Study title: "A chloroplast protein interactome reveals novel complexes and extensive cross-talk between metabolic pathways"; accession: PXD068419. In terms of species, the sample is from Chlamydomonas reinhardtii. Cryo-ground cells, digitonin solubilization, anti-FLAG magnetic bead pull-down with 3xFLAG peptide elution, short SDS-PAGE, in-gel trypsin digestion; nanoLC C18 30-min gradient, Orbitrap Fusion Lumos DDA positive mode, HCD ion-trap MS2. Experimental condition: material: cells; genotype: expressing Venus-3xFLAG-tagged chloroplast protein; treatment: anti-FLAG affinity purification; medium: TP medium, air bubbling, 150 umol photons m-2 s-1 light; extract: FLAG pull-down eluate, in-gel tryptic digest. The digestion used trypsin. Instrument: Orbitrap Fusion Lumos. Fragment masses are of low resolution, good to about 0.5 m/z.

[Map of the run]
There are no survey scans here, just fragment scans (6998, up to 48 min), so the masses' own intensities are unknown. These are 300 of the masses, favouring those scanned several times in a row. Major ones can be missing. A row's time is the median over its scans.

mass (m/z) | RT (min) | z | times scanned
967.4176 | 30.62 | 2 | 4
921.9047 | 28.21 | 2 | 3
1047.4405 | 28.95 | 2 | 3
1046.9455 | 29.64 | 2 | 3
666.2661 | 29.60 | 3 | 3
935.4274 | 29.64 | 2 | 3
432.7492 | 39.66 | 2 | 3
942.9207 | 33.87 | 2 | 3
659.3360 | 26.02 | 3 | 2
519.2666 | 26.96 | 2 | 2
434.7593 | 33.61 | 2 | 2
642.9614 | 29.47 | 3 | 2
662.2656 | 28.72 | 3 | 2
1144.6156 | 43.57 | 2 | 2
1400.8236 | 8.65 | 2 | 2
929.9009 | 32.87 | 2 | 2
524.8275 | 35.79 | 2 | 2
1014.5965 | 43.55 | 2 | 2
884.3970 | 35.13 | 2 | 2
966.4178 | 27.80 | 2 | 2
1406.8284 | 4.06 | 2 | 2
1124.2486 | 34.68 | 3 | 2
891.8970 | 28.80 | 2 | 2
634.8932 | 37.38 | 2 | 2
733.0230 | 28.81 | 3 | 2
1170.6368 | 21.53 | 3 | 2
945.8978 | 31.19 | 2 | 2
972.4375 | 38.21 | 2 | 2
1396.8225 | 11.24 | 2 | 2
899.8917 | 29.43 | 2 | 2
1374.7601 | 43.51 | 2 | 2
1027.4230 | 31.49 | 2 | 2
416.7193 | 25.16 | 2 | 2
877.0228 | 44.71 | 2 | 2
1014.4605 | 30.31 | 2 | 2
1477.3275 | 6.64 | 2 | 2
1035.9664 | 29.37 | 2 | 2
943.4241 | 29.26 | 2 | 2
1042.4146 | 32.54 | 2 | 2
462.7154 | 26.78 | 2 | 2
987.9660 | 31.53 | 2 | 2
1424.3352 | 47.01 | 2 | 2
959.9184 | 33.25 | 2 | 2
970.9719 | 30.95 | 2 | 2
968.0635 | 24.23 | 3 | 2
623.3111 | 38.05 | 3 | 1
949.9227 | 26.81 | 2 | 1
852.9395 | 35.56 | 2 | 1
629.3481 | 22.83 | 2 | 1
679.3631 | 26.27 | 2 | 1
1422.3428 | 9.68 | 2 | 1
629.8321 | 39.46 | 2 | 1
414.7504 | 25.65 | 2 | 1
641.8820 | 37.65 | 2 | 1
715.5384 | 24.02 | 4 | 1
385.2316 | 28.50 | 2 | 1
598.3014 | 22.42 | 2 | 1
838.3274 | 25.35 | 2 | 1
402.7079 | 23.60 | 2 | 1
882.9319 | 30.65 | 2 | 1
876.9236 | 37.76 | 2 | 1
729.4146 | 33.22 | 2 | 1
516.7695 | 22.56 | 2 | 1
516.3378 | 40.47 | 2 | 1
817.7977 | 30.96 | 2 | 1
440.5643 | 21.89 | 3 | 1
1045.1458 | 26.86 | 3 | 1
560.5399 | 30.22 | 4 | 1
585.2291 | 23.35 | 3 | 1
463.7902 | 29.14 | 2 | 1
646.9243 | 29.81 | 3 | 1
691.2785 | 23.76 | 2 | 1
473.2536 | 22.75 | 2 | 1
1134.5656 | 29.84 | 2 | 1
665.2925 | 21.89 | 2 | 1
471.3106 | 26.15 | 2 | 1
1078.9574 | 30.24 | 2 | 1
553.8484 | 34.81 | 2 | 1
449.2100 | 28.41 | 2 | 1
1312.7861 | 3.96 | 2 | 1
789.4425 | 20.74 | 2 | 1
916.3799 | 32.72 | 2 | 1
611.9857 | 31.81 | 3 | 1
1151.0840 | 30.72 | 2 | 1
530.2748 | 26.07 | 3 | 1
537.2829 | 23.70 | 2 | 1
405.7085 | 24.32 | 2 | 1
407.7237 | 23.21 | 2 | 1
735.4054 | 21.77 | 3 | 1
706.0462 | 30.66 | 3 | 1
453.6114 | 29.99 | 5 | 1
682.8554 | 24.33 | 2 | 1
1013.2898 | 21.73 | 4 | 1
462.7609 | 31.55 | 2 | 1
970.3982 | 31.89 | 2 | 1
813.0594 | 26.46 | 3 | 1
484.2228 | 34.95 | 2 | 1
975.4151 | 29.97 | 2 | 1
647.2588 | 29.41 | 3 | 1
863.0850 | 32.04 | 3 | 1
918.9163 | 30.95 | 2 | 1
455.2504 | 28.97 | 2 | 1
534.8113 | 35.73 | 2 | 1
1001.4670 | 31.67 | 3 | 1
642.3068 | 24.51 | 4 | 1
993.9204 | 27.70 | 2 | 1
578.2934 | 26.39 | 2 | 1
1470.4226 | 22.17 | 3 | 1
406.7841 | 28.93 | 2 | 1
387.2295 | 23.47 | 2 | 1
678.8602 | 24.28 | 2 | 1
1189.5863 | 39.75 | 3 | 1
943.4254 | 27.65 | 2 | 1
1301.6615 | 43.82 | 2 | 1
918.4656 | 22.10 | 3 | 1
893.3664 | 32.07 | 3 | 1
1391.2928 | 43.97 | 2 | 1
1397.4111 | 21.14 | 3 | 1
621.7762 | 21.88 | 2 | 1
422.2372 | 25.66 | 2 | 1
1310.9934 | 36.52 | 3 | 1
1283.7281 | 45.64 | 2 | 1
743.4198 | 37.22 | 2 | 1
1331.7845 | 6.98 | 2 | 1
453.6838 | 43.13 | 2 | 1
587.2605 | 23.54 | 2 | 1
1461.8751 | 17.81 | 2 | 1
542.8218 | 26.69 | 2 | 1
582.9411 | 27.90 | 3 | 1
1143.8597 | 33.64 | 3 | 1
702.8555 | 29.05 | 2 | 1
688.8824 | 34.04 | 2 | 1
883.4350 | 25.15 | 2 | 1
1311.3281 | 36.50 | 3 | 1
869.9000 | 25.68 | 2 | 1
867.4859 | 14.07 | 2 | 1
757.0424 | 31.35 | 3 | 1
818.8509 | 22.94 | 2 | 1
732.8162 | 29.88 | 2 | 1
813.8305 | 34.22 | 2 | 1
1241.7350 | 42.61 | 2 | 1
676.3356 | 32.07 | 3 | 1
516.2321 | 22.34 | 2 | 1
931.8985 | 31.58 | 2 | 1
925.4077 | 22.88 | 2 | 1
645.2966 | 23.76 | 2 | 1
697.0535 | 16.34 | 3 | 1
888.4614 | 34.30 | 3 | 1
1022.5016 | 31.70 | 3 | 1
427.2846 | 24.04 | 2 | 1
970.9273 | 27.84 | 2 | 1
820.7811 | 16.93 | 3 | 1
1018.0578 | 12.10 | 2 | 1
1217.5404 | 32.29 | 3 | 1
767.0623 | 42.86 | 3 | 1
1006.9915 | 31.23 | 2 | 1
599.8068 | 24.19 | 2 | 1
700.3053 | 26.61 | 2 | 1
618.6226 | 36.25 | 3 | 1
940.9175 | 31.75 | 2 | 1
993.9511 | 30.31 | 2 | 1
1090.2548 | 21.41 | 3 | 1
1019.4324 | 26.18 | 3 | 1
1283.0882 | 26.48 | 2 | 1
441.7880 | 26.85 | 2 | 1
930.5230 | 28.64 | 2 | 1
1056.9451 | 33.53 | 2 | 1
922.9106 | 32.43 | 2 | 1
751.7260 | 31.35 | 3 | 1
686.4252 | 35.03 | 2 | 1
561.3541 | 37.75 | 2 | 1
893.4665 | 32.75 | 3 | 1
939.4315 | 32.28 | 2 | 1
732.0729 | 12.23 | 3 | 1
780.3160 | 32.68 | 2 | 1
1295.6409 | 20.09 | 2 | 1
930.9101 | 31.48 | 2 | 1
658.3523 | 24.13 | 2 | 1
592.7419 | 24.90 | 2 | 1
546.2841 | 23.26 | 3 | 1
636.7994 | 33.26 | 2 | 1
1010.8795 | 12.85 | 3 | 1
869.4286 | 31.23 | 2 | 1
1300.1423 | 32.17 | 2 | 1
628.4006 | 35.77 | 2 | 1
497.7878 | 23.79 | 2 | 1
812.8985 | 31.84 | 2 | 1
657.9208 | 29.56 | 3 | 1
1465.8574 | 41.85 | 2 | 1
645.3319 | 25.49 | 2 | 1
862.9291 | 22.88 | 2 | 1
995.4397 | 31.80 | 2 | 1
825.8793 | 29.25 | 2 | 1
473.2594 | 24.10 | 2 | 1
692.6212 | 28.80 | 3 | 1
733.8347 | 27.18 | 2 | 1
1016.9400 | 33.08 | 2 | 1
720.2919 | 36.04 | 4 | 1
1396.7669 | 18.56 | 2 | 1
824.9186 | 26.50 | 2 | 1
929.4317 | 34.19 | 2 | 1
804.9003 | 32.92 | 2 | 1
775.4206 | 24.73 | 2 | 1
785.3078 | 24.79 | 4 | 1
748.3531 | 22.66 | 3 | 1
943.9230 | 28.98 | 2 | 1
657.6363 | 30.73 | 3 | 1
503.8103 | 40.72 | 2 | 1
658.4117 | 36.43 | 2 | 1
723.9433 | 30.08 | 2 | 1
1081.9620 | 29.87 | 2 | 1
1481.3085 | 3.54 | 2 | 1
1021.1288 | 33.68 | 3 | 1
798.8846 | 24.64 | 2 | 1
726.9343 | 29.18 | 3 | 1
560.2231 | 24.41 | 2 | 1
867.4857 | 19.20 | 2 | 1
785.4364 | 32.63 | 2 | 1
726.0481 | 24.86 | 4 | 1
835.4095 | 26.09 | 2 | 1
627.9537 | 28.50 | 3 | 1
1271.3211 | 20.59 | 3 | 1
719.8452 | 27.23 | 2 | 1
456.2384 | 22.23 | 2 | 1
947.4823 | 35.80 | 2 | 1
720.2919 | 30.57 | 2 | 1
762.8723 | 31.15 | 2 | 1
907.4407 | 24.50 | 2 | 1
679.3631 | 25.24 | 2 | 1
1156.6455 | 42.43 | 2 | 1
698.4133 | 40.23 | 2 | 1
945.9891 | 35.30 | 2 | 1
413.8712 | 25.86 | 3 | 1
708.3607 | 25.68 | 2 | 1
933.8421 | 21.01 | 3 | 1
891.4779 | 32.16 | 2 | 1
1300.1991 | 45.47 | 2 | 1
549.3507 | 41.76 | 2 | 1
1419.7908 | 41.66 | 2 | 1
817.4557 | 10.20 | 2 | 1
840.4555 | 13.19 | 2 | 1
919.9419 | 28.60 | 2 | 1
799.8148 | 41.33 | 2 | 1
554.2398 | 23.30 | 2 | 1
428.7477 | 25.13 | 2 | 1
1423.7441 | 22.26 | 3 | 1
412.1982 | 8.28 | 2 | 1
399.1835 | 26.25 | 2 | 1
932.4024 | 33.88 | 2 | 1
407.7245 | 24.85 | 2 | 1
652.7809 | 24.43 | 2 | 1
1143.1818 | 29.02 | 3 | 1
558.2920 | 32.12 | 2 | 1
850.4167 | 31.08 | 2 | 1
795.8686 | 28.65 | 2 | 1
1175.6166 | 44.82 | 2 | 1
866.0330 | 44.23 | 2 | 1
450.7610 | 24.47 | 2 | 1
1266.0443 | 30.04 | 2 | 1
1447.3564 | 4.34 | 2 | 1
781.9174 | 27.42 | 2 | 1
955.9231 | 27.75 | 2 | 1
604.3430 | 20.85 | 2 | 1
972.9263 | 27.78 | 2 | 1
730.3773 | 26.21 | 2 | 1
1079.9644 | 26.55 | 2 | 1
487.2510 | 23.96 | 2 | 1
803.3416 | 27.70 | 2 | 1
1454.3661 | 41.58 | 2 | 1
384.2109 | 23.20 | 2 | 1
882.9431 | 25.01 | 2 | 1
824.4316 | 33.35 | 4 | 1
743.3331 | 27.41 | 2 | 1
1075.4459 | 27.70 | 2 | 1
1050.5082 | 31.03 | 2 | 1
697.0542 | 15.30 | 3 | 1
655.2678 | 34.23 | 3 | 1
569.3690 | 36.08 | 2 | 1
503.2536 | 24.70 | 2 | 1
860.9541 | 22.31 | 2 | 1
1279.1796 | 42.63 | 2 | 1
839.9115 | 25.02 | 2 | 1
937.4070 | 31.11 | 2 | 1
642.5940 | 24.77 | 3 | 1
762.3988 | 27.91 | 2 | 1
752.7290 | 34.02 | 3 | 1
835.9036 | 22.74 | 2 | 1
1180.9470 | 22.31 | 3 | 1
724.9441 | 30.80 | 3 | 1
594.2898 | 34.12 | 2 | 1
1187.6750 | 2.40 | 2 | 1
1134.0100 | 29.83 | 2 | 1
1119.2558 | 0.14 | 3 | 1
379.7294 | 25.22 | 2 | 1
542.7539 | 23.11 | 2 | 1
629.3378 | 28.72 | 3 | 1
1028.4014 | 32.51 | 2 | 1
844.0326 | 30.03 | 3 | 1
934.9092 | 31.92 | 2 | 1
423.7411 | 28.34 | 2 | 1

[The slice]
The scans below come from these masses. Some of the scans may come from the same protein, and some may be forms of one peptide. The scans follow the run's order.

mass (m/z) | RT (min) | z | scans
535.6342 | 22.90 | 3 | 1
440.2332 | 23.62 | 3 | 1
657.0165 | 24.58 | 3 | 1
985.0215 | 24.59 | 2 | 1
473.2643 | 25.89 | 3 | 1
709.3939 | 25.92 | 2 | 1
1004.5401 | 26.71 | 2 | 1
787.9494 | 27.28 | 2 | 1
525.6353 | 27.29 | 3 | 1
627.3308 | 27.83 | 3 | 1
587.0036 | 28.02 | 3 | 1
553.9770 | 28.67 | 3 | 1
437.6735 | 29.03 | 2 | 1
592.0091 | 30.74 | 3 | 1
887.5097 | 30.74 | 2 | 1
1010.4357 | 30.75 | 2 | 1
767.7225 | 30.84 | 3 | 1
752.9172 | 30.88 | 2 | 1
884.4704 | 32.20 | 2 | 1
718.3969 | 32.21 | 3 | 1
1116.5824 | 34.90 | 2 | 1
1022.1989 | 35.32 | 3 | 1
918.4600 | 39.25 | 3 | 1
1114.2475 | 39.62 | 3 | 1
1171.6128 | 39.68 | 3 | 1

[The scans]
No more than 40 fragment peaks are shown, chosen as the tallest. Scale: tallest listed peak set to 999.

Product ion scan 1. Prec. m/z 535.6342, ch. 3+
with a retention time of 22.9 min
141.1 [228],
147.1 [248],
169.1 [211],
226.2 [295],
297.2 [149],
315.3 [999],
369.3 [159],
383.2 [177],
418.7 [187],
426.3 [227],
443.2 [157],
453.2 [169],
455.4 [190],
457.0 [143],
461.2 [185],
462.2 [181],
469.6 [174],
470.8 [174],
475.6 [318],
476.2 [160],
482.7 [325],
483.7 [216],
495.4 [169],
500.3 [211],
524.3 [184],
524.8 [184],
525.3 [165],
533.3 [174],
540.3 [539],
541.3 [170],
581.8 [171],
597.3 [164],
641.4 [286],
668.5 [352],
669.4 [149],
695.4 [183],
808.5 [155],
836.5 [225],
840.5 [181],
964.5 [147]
Best match: AGSKRPAPAQTPQPAK [99%]
Source protein: Nucleoplasmin-like domain-containing protein (CHLRE_12g551050v5, A0A2K3D658)
Fragment assignments:
147.1 y1
297.2 y3-H2O
315.3 y3
383.2 b8 2+
418.7 b9 2+
426.3 y4-NH3
443.2 y4
469.6 y9 2+
482.7 b10 2+
500.3 b5
524.3 b11-H2O 2+
533.3 b11 2+
540.3 y5
541.3 y5 iso1
581.8 b12 2+
597.3 b6
641.4 y6
668.5 b7
669.4 b7 iso1
695.4 y13 2+
836.5 b9
840.5 y8
964.5 b10

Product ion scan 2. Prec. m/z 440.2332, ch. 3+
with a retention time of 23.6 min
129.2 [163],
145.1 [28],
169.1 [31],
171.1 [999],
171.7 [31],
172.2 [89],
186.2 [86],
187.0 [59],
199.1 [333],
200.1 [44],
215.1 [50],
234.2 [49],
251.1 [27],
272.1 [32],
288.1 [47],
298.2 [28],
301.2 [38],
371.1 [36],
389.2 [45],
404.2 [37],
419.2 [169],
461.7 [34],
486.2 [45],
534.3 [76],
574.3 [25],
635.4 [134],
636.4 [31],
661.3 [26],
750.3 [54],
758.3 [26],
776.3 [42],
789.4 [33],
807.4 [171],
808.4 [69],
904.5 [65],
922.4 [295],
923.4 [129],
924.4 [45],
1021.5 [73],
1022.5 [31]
Best match: VVVVDGDTDGKSK [99%]
Source protein: Uncharacterized protein (CHLRE_02g081250v5, A0A2K3E0L8)
Fragment assignments:
129.2 y1-H2O
171.1 a2
199.1 b2
234.2 y2
298.2 b3
404.2 y8 2+
419.2 y4
461.7 y9 2+
534.3 y5
635.4 y6
636.4 y6 iso1
750.3 y7
789.4 y8-H2O
807.4 y8
808.4 y8 iso1
904.5 y9-H2O
922.4 y9
923.4 y9 iso1
1021.5 y10
1022.5 y10 iso1

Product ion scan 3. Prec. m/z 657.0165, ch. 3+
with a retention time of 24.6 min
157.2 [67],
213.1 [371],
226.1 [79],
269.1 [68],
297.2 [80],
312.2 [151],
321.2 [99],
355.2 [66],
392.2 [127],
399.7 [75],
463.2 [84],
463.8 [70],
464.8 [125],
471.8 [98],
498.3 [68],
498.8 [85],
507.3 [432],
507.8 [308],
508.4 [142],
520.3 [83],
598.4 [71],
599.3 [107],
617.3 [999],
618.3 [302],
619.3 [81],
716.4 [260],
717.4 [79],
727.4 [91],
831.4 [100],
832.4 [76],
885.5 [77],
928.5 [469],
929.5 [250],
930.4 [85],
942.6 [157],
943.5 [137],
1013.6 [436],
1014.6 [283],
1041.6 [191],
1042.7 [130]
Best match: AIREKEASGVPDVPGAASSK [99%]
Source protein: Rhodanese domain-containing protein (CHLRE_12g497300v5, A8JGM1)
Fragment assignments:
157.2 a2
321.2 y3
392.2 y4
399.7 b7 2+
463.2 y5
464.8 y10 2+
471.8 b9 2+
520.3 y6
598.4 b5
599.3 y7-H2O
617.3 y7
618.3 y7 iso1
716.4 y8
717.4 y8 iso1
727.4 b6
831.4 y9
885.5 b8
928.5 y10
929.5 y10 iso1
942.6 b9
1041.6 b10
1042.7 b10 iso1

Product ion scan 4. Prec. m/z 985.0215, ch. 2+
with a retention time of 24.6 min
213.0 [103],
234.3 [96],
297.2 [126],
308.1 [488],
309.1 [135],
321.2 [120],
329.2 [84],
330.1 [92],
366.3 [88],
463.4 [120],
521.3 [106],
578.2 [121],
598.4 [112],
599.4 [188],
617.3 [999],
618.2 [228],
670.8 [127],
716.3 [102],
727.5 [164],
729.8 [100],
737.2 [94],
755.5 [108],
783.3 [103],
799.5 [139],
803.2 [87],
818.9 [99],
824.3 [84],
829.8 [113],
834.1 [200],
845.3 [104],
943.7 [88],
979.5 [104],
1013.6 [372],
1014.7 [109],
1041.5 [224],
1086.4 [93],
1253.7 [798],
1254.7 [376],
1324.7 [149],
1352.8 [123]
The same neutral mass as scan 3, at another charge and at about the same time. Shared peaks include scan 3's b5, b6, b10, y3, y5, y7 and y8.
Best match: AIREKEASGVPDVPGAASSK [90%]
Source protein: Rhodanese domain-containing protein (CHLRE_12g497300v5, A8JGM1)
Fragment assignments:
234.3 y2
321.2 y3
463.4 y5
521.3 b10 2+
598.4 b5
599.4 y7-H2O
617.3 y7
618.2 y7 iso1
716.3 y8
727.5 b6
1013.6 a10
1041.5 b10
1253.7 b12
1254.7 b12 iso1
1324.7 a13
1352.8 b13

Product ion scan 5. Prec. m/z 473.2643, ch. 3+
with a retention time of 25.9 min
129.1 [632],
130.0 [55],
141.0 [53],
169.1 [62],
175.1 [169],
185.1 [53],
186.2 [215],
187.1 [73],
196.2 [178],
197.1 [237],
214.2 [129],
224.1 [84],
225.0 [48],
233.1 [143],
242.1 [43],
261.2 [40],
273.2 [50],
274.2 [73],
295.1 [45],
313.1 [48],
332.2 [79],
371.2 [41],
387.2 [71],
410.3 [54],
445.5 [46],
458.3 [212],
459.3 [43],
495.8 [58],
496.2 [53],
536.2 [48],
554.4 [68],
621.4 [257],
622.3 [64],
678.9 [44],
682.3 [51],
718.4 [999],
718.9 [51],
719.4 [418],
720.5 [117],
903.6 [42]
Best match: QLADSGKPYAIVR [99%]
Source protein: Uncharacterized protein (CHLRE_02g081250v5, A0A2K3E0L8)
Fragment assignments:
175.1 y1
214.2 a2
224.1 b2-H2O
242.1 b2
274.2 y2
295.1 b3-H2O
313.1 b3
387.2 y3
410.3 b4-H2O
458.3 y4
459.3 y4 iso1
495.8 y9 2+
621.4 y5
682.3 b7-H2O
718.4 y6
903.6 y8

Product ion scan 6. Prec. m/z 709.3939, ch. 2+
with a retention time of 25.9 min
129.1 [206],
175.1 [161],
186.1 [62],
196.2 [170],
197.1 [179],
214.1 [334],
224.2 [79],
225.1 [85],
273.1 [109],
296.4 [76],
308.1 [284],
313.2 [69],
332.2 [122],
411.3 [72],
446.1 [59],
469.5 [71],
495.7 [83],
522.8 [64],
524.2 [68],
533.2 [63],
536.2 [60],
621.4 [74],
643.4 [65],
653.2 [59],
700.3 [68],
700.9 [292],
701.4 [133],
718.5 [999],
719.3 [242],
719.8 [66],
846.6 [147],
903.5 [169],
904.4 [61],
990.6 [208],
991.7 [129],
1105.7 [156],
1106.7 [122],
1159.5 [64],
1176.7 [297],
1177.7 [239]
Same neutral mass as scan 5, at another charge and at about the same time. The peaks in common include that scan's b3, y1, y5, y6, y8 and y9 2+.
Best match: QLADSGKPYAIVR [99%]
Source protein: Uncharacterized protein (CHLRE_02g081250v5, A0A2K3E0L8)
Fragment assignments:
175.1 y1
214.1 a2
224.2 b2-H2O
225.1 b2-NH3
296.4 b3-NH3
313.2 b3
411.3 b4-NH3
495.7 y9 2+
621.4 y5
718.5 y6
719.3 y6 iso1
846.6 y7
903.5 y8
904.4 y8 iso1
990.6 y9
991.7 y9 iso1
1105.7 y10
1106.7 y10 iso1
1176.7 y11
1177.7 y11 iso1

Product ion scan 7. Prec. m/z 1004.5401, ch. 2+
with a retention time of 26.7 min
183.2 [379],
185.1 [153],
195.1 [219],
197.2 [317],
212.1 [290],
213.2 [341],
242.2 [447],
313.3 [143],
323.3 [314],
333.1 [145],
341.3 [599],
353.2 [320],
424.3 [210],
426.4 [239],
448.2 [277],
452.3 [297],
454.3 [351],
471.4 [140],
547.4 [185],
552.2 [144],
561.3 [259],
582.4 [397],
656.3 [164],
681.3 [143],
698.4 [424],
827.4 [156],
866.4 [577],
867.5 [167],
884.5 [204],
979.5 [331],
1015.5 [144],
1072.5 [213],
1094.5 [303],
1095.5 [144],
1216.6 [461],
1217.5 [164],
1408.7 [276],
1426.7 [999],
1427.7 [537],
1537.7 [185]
Best match: KLVLQPIGSGSTEHLDGEK [99%]
Source protein: Uncharacterized protein (CHLRE_12g534450v5, A8IVP1)
Fragment assignments:
242.2 b2
313.3 a3
323.3 b3-H2O
333.1 y3
341.3 b3
426.4 a4
448.2 y4
454.3 b4
561.3 y5
582.4 b5
656.3 y13-H2O 2+ or b13 2+
681.3 y6-NH3
698.4 y6
827.4 y7
1015.5 y9
1072.5 y10
1216.6 y12
1217.5 y12 iso1
1408.7 y14-H2O
1426.7 y14
1427.7 y14 iso1
1537.7 y15-NH3

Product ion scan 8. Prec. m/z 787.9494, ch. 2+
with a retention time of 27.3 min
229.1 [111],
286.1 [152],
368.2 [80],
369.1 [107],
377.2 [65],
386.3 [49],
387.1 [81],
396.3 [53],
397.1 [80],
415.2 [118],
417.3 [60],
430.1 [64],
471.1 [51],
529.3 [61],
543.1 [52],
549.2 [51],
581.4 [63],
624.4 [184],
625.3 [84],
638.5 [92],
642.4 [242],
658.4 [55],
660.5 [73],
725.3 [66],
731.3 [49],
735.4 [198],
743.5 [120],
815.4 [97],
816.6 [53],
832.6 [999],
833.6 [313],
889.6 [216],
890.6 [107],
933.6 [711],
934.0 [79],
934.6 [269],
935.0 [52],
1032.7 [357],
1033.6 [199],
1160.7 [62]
Best match: LDGEKVTPPGPVPLR [99%]
Source protein: Uncharacterized protein (CHLRE_12g534450v5, A8IVP1)
Fragment assignments:
229.1 b2
286.1 b3
387.1 a4
397.1 b4-H2O
415.2 b4
581.4 y5
624.4 b6-H2O
625.3 b6-H2O iso1
638.5 y6
642.4 b6
735.4 y7
743.5 b7
815.4 y8-NH3
816.6 y8-NH3 iso1
832.6 y8
833.6 y8 iso1
933.6 y9
1032.7 y10
1033.6 y10 iso1
1160.7 y11

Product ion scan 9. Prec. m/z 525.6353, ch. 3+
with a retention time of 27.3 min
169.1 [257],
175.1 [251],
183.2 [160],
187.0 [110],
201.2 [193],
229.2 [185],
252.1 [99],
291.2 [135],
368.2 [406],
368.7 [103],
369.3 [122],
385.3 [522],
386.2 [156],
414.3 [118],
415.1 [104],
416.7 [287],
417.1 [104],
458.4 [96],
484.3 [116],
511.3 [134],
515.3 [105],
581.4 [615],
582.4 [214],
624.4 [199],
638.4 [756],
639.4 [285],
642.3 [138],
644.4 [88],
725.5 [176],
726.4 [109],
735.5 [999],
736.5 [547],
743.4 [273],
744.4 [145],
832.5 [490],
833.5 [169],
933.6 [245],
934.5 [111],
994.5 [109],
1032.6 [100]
The same neutral mass as scan 8, in a different charge state and at about the same time. Recurring here: that scan's b6, b7, y5, y6, y7, y8, y9 and y10.
Best match: LDGEKVTPPGPVPLR [99%]
Source protein: Uncharacterized protein (CHLRE_12g534450v5, A8IVP1)
Fragment assignments:
175.1 y1
201.2 a2
229.2 b2
291.2 y5 2+
368.2 y7 2+
385.3 y3
386.2 y3 iso1
416.7 y8 2+
458.4 y9-H2O 2+
484.3 y4
515.3 a5
581.4 y5
582.4 y5 iso1
624.4 b6-H2O
638.4 y6
639.4 y6 iso1
642.3 b6
644.4 b13 2+
735.5 y7
736.5 y7 iso1
743.4 b7
744.4 b7 iso1
832.5 y8
833.5 y8 iso1
933.6 y9
934.5 y9 iso1
994.5 b10
1032.6 y10

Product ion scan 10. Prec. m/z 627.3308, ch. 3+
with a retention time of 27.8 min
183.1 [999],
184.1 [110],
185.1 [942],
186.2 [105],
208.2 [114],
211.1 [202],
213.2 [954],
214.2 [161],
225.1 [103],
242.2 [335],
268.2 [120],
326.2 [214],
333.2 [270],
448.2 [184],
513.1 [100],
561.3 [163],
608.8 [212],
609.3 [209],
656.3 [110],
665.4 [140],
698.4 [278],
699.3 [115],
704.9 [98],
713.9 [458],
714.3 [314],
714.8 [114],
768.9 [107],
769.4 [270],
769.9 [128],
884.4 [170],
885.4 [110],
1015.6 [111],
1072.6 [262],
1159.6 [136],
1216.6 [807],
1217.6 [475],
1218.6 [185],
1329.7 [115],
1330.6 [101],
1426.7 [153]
Against scan 7, the neutral mass is about 128.10 Da lighter. The peaks in common include scan 7's y3, y4, y5, y6, y9, y10, y12 and y14. Moved by the same mass: scan 7's b3 to 213.2 (b2 here), b4 to 326.2 (b3 here).
Best match: LVLQPIGSGSTEHLDGEK [99%]
Source protein: Uncharacterized protein (CHLRE_12g534450v5, A8IVP1)
Fragment assignments:
185.1 a2
213.2 b2
225.1 y4 2+
326.2 b3
333.2 y3
448.2 y4
561.3 y5
608.8 y12 2+
665.4 y13 2+
698.4 y6
699.3 y6 iso1
704.9 y14-H2O 2+
713.9 y14 2+
768.9 y15-H2O 2+
884.4 y17 2+
1015.6 y9
1072.6 y10
1159.6 y11
1216.6 y12
1217.6 y12 iso1
1329.7 y13
1330.6 y13 iso1
1426.7 y14

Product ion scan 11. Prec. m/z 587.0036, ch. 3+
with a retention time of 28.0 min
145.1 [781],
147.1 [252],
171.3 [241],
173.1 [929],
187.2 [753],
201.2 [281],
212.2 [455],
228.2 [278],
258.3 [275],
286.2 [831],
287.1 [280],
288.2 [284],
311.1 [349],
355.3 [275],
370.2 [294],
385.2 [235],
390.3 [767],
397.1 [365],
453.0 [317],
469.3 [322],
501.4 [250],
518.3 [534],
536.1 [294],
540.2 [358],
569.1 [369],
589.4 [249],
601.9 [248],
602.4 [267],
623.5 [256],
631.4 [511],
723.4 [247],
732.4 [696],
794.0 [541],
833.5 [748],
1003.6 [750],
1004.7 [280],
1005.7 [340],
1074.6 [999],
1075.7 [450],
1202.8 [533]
Best match: ATGEVVKAGITTLQSGVK [99%]
Source protein: Rhodanese domain-containing protein (CHLRE_12g497300v5, A8JGM1)
Fragment assignments:
145.1 a2
147.1 y1
173.1 b2
228.2 y2-H2O
286.2 y3-NH3
390.3 y4
501.4 y5-NH3
518.3 y5
601.9 y12 2+
631.4 y6
732.4 y7
794.0 y16 2+
833.5 y8
1003.6 y10
1004.7 y10 iso1
1074.6 y11
1075.7 y11 iso1
1202.8 y12

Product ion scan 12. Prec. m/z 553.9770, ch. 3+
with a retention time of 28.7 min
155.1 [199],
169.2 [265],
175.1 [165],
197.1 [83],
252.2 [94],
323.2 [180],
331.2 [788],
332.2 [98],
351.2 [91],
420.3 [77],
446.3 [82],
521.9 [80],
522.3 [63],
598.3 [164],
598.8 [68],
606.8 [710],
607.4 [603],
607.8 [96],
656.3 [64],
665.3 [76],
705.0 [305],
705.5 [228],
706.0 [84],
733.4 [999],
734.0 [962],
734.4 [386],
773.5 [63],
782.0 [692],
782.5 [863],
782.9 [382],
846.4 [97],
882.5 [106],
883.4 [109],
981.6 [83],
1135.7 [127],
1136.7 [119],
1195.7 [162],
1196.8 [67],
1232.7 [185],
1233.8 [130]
Best match: PPGPVPLREGTLDVGR [99%]
Source protein: Uncharacterized protein (CHLRE_12g534450v5, A8IVP1)
Fragment assignments:
175.1 y1
252.2 b3
331.2 y3
420.3 a5
446.3 y4
521.9 y15 3+
606.8 y11 2+
665.3 b13 2+
705.0 y13 2+
733.4 y14 2+
782.0 y15 2+
846.4 y8
1195.7 y11-NH3
1196.8 y11-NH3 iso1

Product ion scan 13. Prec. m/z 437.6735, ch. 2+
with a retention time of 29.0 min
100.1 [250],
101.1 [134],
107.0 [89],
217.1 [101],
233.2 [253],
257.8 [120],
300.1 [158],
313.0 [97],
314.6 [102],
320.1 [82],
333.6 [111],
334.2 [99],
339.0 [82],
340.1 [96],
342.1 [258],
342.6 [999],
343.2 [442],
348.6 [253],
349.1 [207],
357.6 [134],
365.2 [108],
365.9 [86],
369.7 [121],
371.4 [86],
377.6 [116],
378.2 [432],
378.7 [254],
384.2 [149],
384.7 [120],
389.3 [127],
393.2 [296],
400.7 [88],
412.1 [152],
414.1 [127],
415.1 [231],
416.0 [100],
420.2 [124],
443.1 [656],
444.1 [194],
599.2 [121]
Best match: not identified

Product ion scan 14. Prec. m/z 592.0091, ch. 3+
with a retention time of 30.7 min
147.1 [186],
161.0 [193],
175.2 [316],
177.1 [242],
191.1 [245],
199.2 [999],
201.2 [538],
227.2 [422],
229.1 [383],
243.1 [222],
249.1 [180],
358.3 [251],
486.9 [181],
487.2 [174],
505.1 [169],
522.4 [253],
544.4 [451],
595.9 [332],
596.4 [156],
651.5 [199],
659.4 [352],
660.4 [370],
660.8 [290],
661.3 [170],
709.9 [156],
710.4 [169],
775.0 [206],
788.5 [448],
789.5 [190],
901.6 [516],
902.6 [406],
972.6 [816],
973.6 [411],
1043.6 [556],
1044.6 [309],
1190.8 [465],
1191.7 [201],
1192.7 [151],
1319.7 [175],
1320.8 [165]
Best match: LLEVEFAALEDKKLR [99%]
Source protein: Rhodanese domain-containing protein (CHLRE_12g497300v5, A8JGM1)
Fragment assignments:
175.2 y1
199.2 a2
227.2 b2
486.9 y8 2+
522.4 y9 2+
544.4 y4
595.9 y10 2+
651.5 y11-H2O 2+
659.4 y5
660.4 y11 2+
710.4 y12 2+
788.5 y6
789.5 y6 iso1
901.6 y7
972.6 y8
973.6 y8 iso1
1043.6 y9
1044.6 y9 iso1
1190.8 y10
1191.7 y10 iso1
1319.7 y11
1320.8 y11 iso1

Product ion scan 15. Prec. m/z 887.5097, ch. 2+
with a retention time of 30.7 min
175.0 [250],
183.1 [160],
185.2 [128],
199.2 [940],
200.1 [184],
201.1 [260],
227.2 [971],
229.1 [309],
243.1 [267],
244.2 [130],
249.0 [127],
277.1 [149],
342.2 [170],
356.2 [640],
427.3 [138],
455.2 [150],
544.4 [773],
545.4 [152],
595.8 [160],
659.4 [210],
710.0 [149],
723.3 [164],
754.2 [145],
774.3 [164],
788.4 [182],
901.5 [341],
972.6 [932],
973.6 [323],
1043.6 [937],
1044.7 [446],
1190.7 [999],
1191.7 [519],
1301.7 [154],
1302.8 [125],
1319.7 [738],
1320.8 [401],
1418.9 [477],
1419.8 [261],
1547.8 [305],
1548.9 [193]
The same neutral mass as scan 14, at another charge and at about the same time. The peaks in common include scan 14's y6, y7, y8, y9, y10, y10 2+, y11 and y12 2+.
Best match: LLEVEFAALEDKKLR [99%]
Source protein: Rhodanese domain-containing protein (CHLRE_12g497300v5, A8JGM1)
Fragment assignments:
175.0 y1
199.2 a2
227.2 b2
356.2 b3
427.3 a4
455.2 b4
544.4 y4
545.4 y4 iso1
595.8 y10 2+
659.4 y5
710.0 y12 2+
788.4 y6
901.5 y7
972.6 y8
973.6 y8 iso1
1043.6 y9
1044.7 y9 iso1
1190.7 y10
1191.7 y10 iso1
1301.7 y11-H2O
1302.8 y11-H2O iso1
1319.7 y11
1320.8 y11 iso1
1418.9 y12
1419.8 y12 iso1
1547.8 y13
1548.9 y13 iso1

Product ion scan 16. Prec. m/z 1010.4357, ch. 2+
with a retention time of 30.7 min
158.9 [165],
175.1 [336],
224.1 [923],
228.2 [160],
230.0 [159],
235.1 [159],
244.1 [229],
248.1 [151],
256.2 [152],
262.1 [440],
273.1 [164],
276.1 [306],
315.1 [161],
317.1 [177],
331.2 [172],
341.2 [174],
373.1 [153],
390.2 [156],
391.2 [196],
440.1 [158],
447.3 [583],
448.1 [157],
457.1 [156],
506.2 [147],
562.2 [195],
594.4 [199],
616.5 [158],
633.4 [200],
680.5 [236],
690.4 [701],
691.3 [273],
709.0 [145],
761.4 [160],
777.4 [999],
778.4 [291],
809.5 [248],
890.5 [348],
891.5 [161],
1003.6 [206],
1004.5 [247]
Best match: RC[+57.0215]SSAAGQYDSFAGSAGDGR [40%]; alternatively another sequence or form [60%]
Source protein: Peptidase C1A papain C-terminal domain-containing protein (CHLRE_17g697300v5, A0A2K3CNP0), if the peptide is right
Fragment assignments:
175.1 y1
317.1 b2
457.1 y5-H2O
562.2 y6 or b5
633.4 b6
690.4 y8 or b7

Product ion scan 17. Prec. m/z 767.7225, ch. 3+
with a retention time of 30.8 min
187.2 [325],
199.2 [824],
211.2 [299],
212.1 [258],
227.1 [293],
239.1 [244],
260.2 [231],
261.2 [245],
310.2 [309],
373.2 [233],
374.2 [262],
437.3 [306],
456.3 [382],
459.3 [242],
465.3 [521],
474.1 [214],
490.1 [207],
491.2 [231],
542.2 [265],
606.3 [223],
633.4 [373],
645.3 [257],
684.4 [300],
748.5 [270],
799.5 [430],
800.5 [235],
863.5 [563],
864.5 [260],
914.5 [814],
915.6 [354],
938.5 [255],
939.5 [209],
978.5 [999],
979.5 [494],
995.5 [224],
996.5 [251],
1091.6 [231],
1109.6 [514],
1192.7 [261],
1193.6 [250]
Best match: unassigned

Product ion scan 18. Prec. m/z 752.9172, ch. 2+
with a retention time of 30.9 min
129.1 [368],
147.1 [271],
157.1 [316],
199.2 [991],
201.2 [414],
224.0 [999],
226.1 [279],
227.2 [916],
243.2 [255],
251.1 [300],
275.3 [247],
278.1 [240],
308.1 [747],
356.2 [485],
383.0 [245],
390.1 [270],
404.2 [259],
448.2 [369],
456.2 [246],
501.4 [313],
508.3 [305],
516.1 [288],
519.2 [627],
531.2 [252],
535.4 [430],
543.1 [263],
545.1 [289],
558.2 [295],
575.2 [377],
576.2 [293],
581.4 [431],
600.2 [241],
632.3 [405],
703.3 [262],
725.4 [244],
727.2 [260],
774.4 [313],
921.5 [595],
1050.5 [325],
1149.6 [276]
Compared with scan 15, this peptide measures about 269.18 Da lighter. Recurring here: scan 15's b2 and b3. Moved by the same mass: scan 15's y4 to 275.3 (y2 here), y5 to 390.1 (y3 here), y6 to 519.2 (y4 here), y7 to 632.3 (y5 here), y8 to 703.3 (y6 here).
Best match: LLEVEFAALEDKK [99%]
Source protein: Rhodanese domain-containing protein (CHLRE_12g497300v5, A8JGM1)
Fragment assignments:
129.1 y1-H2O
147.1 y1
199.2 a2
227.2 b2
275.3 y2
356.2 b3
390.1 y3
519.2 y4
575.2 y10 2+
632.3 y5
703.3 y6
774.4 y7
921.5 y8
1050.5 y9
1149.6 y10

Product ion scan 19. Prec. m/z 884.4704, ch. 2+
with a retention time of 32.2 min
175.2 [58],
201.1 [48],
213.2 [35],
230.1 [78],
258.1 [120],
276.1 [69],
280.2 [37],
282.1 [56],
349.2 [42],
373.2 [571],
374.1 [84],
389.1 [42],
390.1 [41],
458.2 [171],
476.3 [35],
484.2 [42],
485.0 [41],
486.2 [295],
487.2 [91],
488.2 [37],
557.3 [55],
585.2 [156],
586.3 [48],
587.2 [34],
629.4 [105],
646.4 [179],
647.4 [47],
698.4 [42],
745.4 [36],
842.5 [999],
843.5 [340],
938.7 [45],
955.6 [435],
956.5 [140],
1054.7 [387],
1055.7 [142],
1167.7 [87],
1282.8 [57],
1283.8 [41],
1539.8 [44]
Best match: VEPC[+57.0215]DIVLPVPTVSSR [99%]
Source protein: Uncharacterized protein (CHLRE_12g534450v5, A8IVP1)
Fragment assignments:
175.2 y1
201.1 a2
349.2 y3
458.2 a4
486.2 b4
487.2 b4 iso1
629.4 y6-NH3
646.4 y6
647.4 y6 iso1
745.4 y7
842.5 y8
843.5 y8 iso1
938.7 y9-NH3
955.6 y9
956.5 y9 iso1
1054.7 y10
1055.7 y10 iso1
1167.7 y11
1282.8 y12
1283.8 y12 iso1
1539.8 y14

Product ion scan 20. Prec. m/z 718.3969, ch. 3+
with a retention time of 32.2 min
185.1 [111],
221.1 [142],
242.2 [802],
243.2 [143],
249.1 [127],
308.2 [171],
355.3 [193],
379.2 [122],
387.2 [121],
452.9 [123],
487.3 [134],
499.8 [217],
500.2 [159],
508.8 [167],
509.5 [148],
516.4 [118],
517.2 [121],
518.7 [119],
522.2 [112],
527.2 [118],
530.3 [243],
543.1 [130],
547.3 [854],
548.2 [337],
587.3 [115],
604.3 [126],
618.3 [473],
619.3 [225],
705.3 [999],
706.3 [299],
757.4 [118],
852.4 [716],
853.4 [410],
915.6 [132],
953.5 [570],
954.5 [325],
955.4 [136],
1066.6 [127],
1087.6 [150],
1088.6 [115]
Best match: LQIKPYTATALTFSAPAFGR [99%]
Source protein: Rhodanese domain-containing protein (CHLRE_12g497300v5, A8JGM1)
Fragment assignments:
242.2 b2
355.3 b3
379.2 y3
508.8 b9 2+
530.3 y5-NH3
547.3 y5
548.2 y5 iso1
618.3 y6
619.3 y6 iso1
705.3 y7
706.3 y7 iso1
852.4 y8
853.4 y8 iso1
915.6 b8
953.5 y9
954.5 y9 iso1
1066.6 y10
1087.6 b10
1088.6 b10 iso1

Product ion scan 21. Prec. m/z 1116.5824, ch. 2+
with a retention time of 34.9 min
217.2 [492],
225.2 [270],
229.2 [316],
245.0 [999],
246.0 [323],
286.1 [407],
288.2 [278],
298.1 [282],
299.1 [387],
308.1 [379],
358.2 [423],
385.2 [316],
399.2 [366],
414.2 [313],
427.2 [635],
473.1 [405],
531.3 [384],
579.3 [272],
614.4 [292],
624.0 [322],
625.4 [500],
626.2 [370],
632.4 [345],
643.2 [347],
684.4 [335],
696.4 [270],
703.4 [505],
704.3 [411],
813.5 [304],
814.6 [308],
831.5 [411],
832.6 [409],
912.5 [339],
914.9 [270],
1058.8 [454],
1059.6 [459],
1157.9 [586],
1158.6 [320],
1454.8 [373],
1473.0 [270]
Best match: DELDSTVESVVGAVKATGEVVK [99%]
Source protein: Rhodanese domain-containing protein (CHLRE_12g497300v5, A8JGM1)
Fragment assignments:
217.2 a2
245.0 b2
358.2 b3
473.1 b4
531.3 y5
579.3 y12 2+
614.4 y6-H2O
632.4 y6
643.2 b6-H2O
703.4 y7
831.5 y8
1058.8 y11
1157.9 y12
1473.0 y15

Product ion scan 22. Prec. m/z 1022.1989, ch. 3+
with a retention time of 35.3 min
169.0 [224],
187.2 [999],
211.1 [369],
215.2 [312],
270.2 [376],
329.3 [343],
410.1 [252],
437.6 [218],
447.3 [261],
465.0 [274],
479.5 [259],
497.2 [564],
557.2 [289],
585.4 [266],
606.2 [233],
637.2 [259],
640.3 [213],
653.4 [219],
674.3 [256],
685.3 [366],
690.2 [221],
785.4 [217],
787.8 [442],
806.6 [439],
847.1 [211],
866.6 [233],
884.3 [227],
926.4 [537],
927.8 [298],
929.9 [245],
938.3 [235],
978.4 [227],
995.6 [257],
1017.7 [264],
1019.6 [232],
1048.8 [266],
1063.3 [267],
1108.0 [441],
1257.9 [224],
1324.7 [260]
Best match: none found

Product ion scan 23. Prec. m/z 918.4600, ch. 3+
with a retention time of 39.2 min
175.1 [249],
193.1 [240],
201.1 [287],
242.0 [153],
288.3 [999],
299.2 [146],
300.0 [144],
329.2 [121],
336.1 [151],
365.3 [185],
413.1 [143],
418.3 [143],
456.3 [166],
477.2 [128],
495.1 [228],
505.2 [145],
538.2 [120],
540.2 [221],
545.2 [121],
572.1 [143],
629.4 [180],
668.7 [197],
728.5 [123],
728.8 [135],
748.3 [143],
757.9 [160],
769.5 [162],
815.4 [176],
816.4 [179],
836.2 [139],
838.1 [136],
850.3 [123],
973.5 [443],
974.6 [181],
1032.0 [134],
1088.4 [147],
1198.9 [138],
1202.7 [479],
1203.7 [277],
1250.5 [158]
Best match: GYAGDMTSAVALDTVVNDASSVLIDIR [90%]
Source protein: Rhodanese domain-containing protein (CHLRE_12g497300v5, A8JGM1)
Fragment assignments:
175.1 y1
193.1 a2
288.3 y2
477.2 b10 2+
629.4 y5
728.5 y6
815.4 y7
836.2 b9-H2O
973.5 y9
974.6 y9 iso1
1202.7 y11
1203.7 y11 iso1

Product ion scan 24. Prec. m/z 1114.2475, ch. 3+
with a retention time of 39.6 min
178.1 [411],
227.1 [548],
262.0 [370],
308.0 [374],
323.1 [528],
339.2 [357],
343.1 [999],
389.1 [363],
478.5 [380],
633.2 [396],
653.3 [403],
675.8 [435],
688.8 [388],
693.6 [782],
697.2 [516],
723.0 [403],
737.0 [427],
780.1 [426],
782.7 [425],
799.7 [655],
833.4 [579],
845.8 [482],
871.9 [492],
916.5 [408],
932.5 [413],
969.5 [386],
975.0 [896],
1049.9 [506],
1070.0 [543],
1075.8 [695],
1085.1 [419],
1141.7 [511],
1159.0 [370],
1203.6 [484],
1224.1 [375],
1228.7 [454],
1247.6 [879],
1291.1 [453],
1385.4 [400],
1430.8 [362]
Best match: unknown

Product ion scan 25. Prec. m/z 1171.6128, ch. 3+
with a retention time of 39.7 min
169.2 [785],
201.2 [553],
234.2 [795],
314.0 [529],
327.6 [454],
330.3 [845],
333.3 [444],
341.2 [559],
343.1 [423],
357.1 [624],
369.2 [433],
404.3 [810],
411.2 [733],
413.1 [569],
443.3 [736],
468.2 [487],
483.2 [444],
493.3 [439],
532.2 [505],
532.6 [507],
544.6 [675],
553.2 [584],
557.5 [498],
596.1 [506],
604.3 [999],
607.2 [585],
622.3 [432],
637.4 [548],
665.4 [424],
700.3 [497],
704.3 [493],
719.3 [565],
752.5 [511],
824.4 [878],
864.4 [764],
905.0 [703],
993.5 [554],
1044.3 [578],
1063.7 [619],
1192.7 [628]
Best match: TVELASPALEAAAPAISNTVSDVLESTGVDLSAVSK [90%]
Source protein: Rhodanese domain-containing protein (CHLRE_12g497300v5, A8JGM1)
Fragment assignments:
201.2 b2
234.2 y2
330.3 b3
333.3 y3
404.3 y4
443.3 b4
604.3 y6
719.3 y7
993.5 b10-H2O
1063.7 y11
1192.7 y12

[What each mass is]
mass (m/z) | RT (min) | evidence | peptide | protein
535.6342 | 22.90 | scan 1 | AGSKRPAPAQTPQPAK | Nucleoplasmin-like domain-containing protein (A0A2K3D658)
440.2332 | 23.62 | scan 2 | VVVVDGDTDGKSK | Uncharacterized protein (A0A2K3E0L8)
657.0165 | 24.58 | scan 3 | AIREKEASGVPDVPGAASSK | Rhodanese domain-containing protein (A8JGM1)
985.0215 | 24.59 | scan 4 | AIREKEASGVPDVPGAASSK | Rhodanese domain-containing protein (A8JGM1)
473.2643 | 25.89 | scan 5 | QLADSGKPYAIVR | Uncharacterized protein (A0A2K3E0L8)
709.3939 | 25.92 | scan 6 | QLADSGKPYAIVR | Uncharacterized protein (A0A2K3E0L8)
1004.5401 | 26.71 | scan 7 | KLVLQPIGSGSTEHLDGEK | Uncharacterized protein (A8IVP1)
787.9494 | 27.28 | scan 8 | LDGEKVTPPGPVPLR | Uncharacterized protein (A8IVP1)
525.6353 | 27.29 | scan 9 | LDGEKVTPPGPVPLR | Uncharacterized protein (A8IVP1)
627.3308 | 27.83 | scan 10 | LVLQPIGSGSTEHLDGEK | Uncharacterized protein (A8IVP1)
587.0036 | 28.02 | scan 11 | ATGEVVKAGITTLQSGVK | Rhodanese domain-containing protein (A8JGM1)
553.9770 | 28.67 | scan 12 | PPGPVPLREGTLDVGR | Uncharacterized protein (A8IVP1)
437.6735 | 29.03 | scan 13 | unknown | -
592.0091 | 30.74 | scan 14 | LLEVEFAALEDKKLR | Rhodanese domain-containing protein (A8JGM1)
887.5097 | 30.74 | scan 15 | LLEVEFAALEDKKLR | Rhodanese domain-containing protein (A8JGM1)
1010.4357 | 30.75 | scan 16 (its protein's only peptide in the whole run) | RC[+57.0215]SSAAGQYDSFAGSAGDGR (only a guess) | Peptidase C1A papain C-terminal domain-containing protein (A0A2K3CNP0), if the peptide is right (rests on one peptide)
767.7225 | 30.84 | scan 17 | unknown | -
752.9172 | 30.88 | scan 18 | LLEVEFAALEDKK | Rhodanese domain-containing protein (A8JGM1)
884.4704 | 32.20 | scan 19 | VEPC[+57.0215]DIVLPVPTVSSR | Uncharacterized protein (A8IVP1)
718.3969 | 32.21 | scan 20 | LQIKPYTATALTFSAPAFGR | Rhodanese domain-containing protein (A8JGM1)
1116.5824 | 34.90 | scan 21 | DELDSTVESVVGAVKATGEVVK | Rhodanese domain-containing protein (A8JGM1)
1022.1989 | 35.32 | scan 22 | unknown | -
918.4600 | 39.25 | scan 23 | GYAGDMTSAVALDTVVNDASSVLIDIR | Rhodanese domain-containing protein (A8JGM1)
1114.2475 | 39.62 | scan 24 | unknown | -
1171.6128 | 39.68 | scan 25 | TVELASPALEAAAPAISNTVSDVLESTGVDLSAVSK | Rhodanese domain-containing protein (A8JGM1)

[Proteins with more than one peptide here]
- Scans 2, 5 and 6: 2 peptides of Uncharacterized protein (CHLRE_02g081250v5, A0A2K3E0L8). These scans cover residues 162-174 and 237-249 of its 763 residues.
- Scans 3, 4, 11, 14, 15, 18, 20, 21, 23 and 25: 8 peptides of Rhodanese domain-containing protein (CHLRE_12g497300v5, A8JGM1). These scans cover residues 55-87, 118-153, 211-272 and 345-364 of its 378 residues.
- Scans 7, 8, 9, 10, 12 and 19: 5 peptides of Uncharacterized protein (CHLRE_12g534450v5, A8IVP1). These scans cover residues 32-84 of its 146 residues.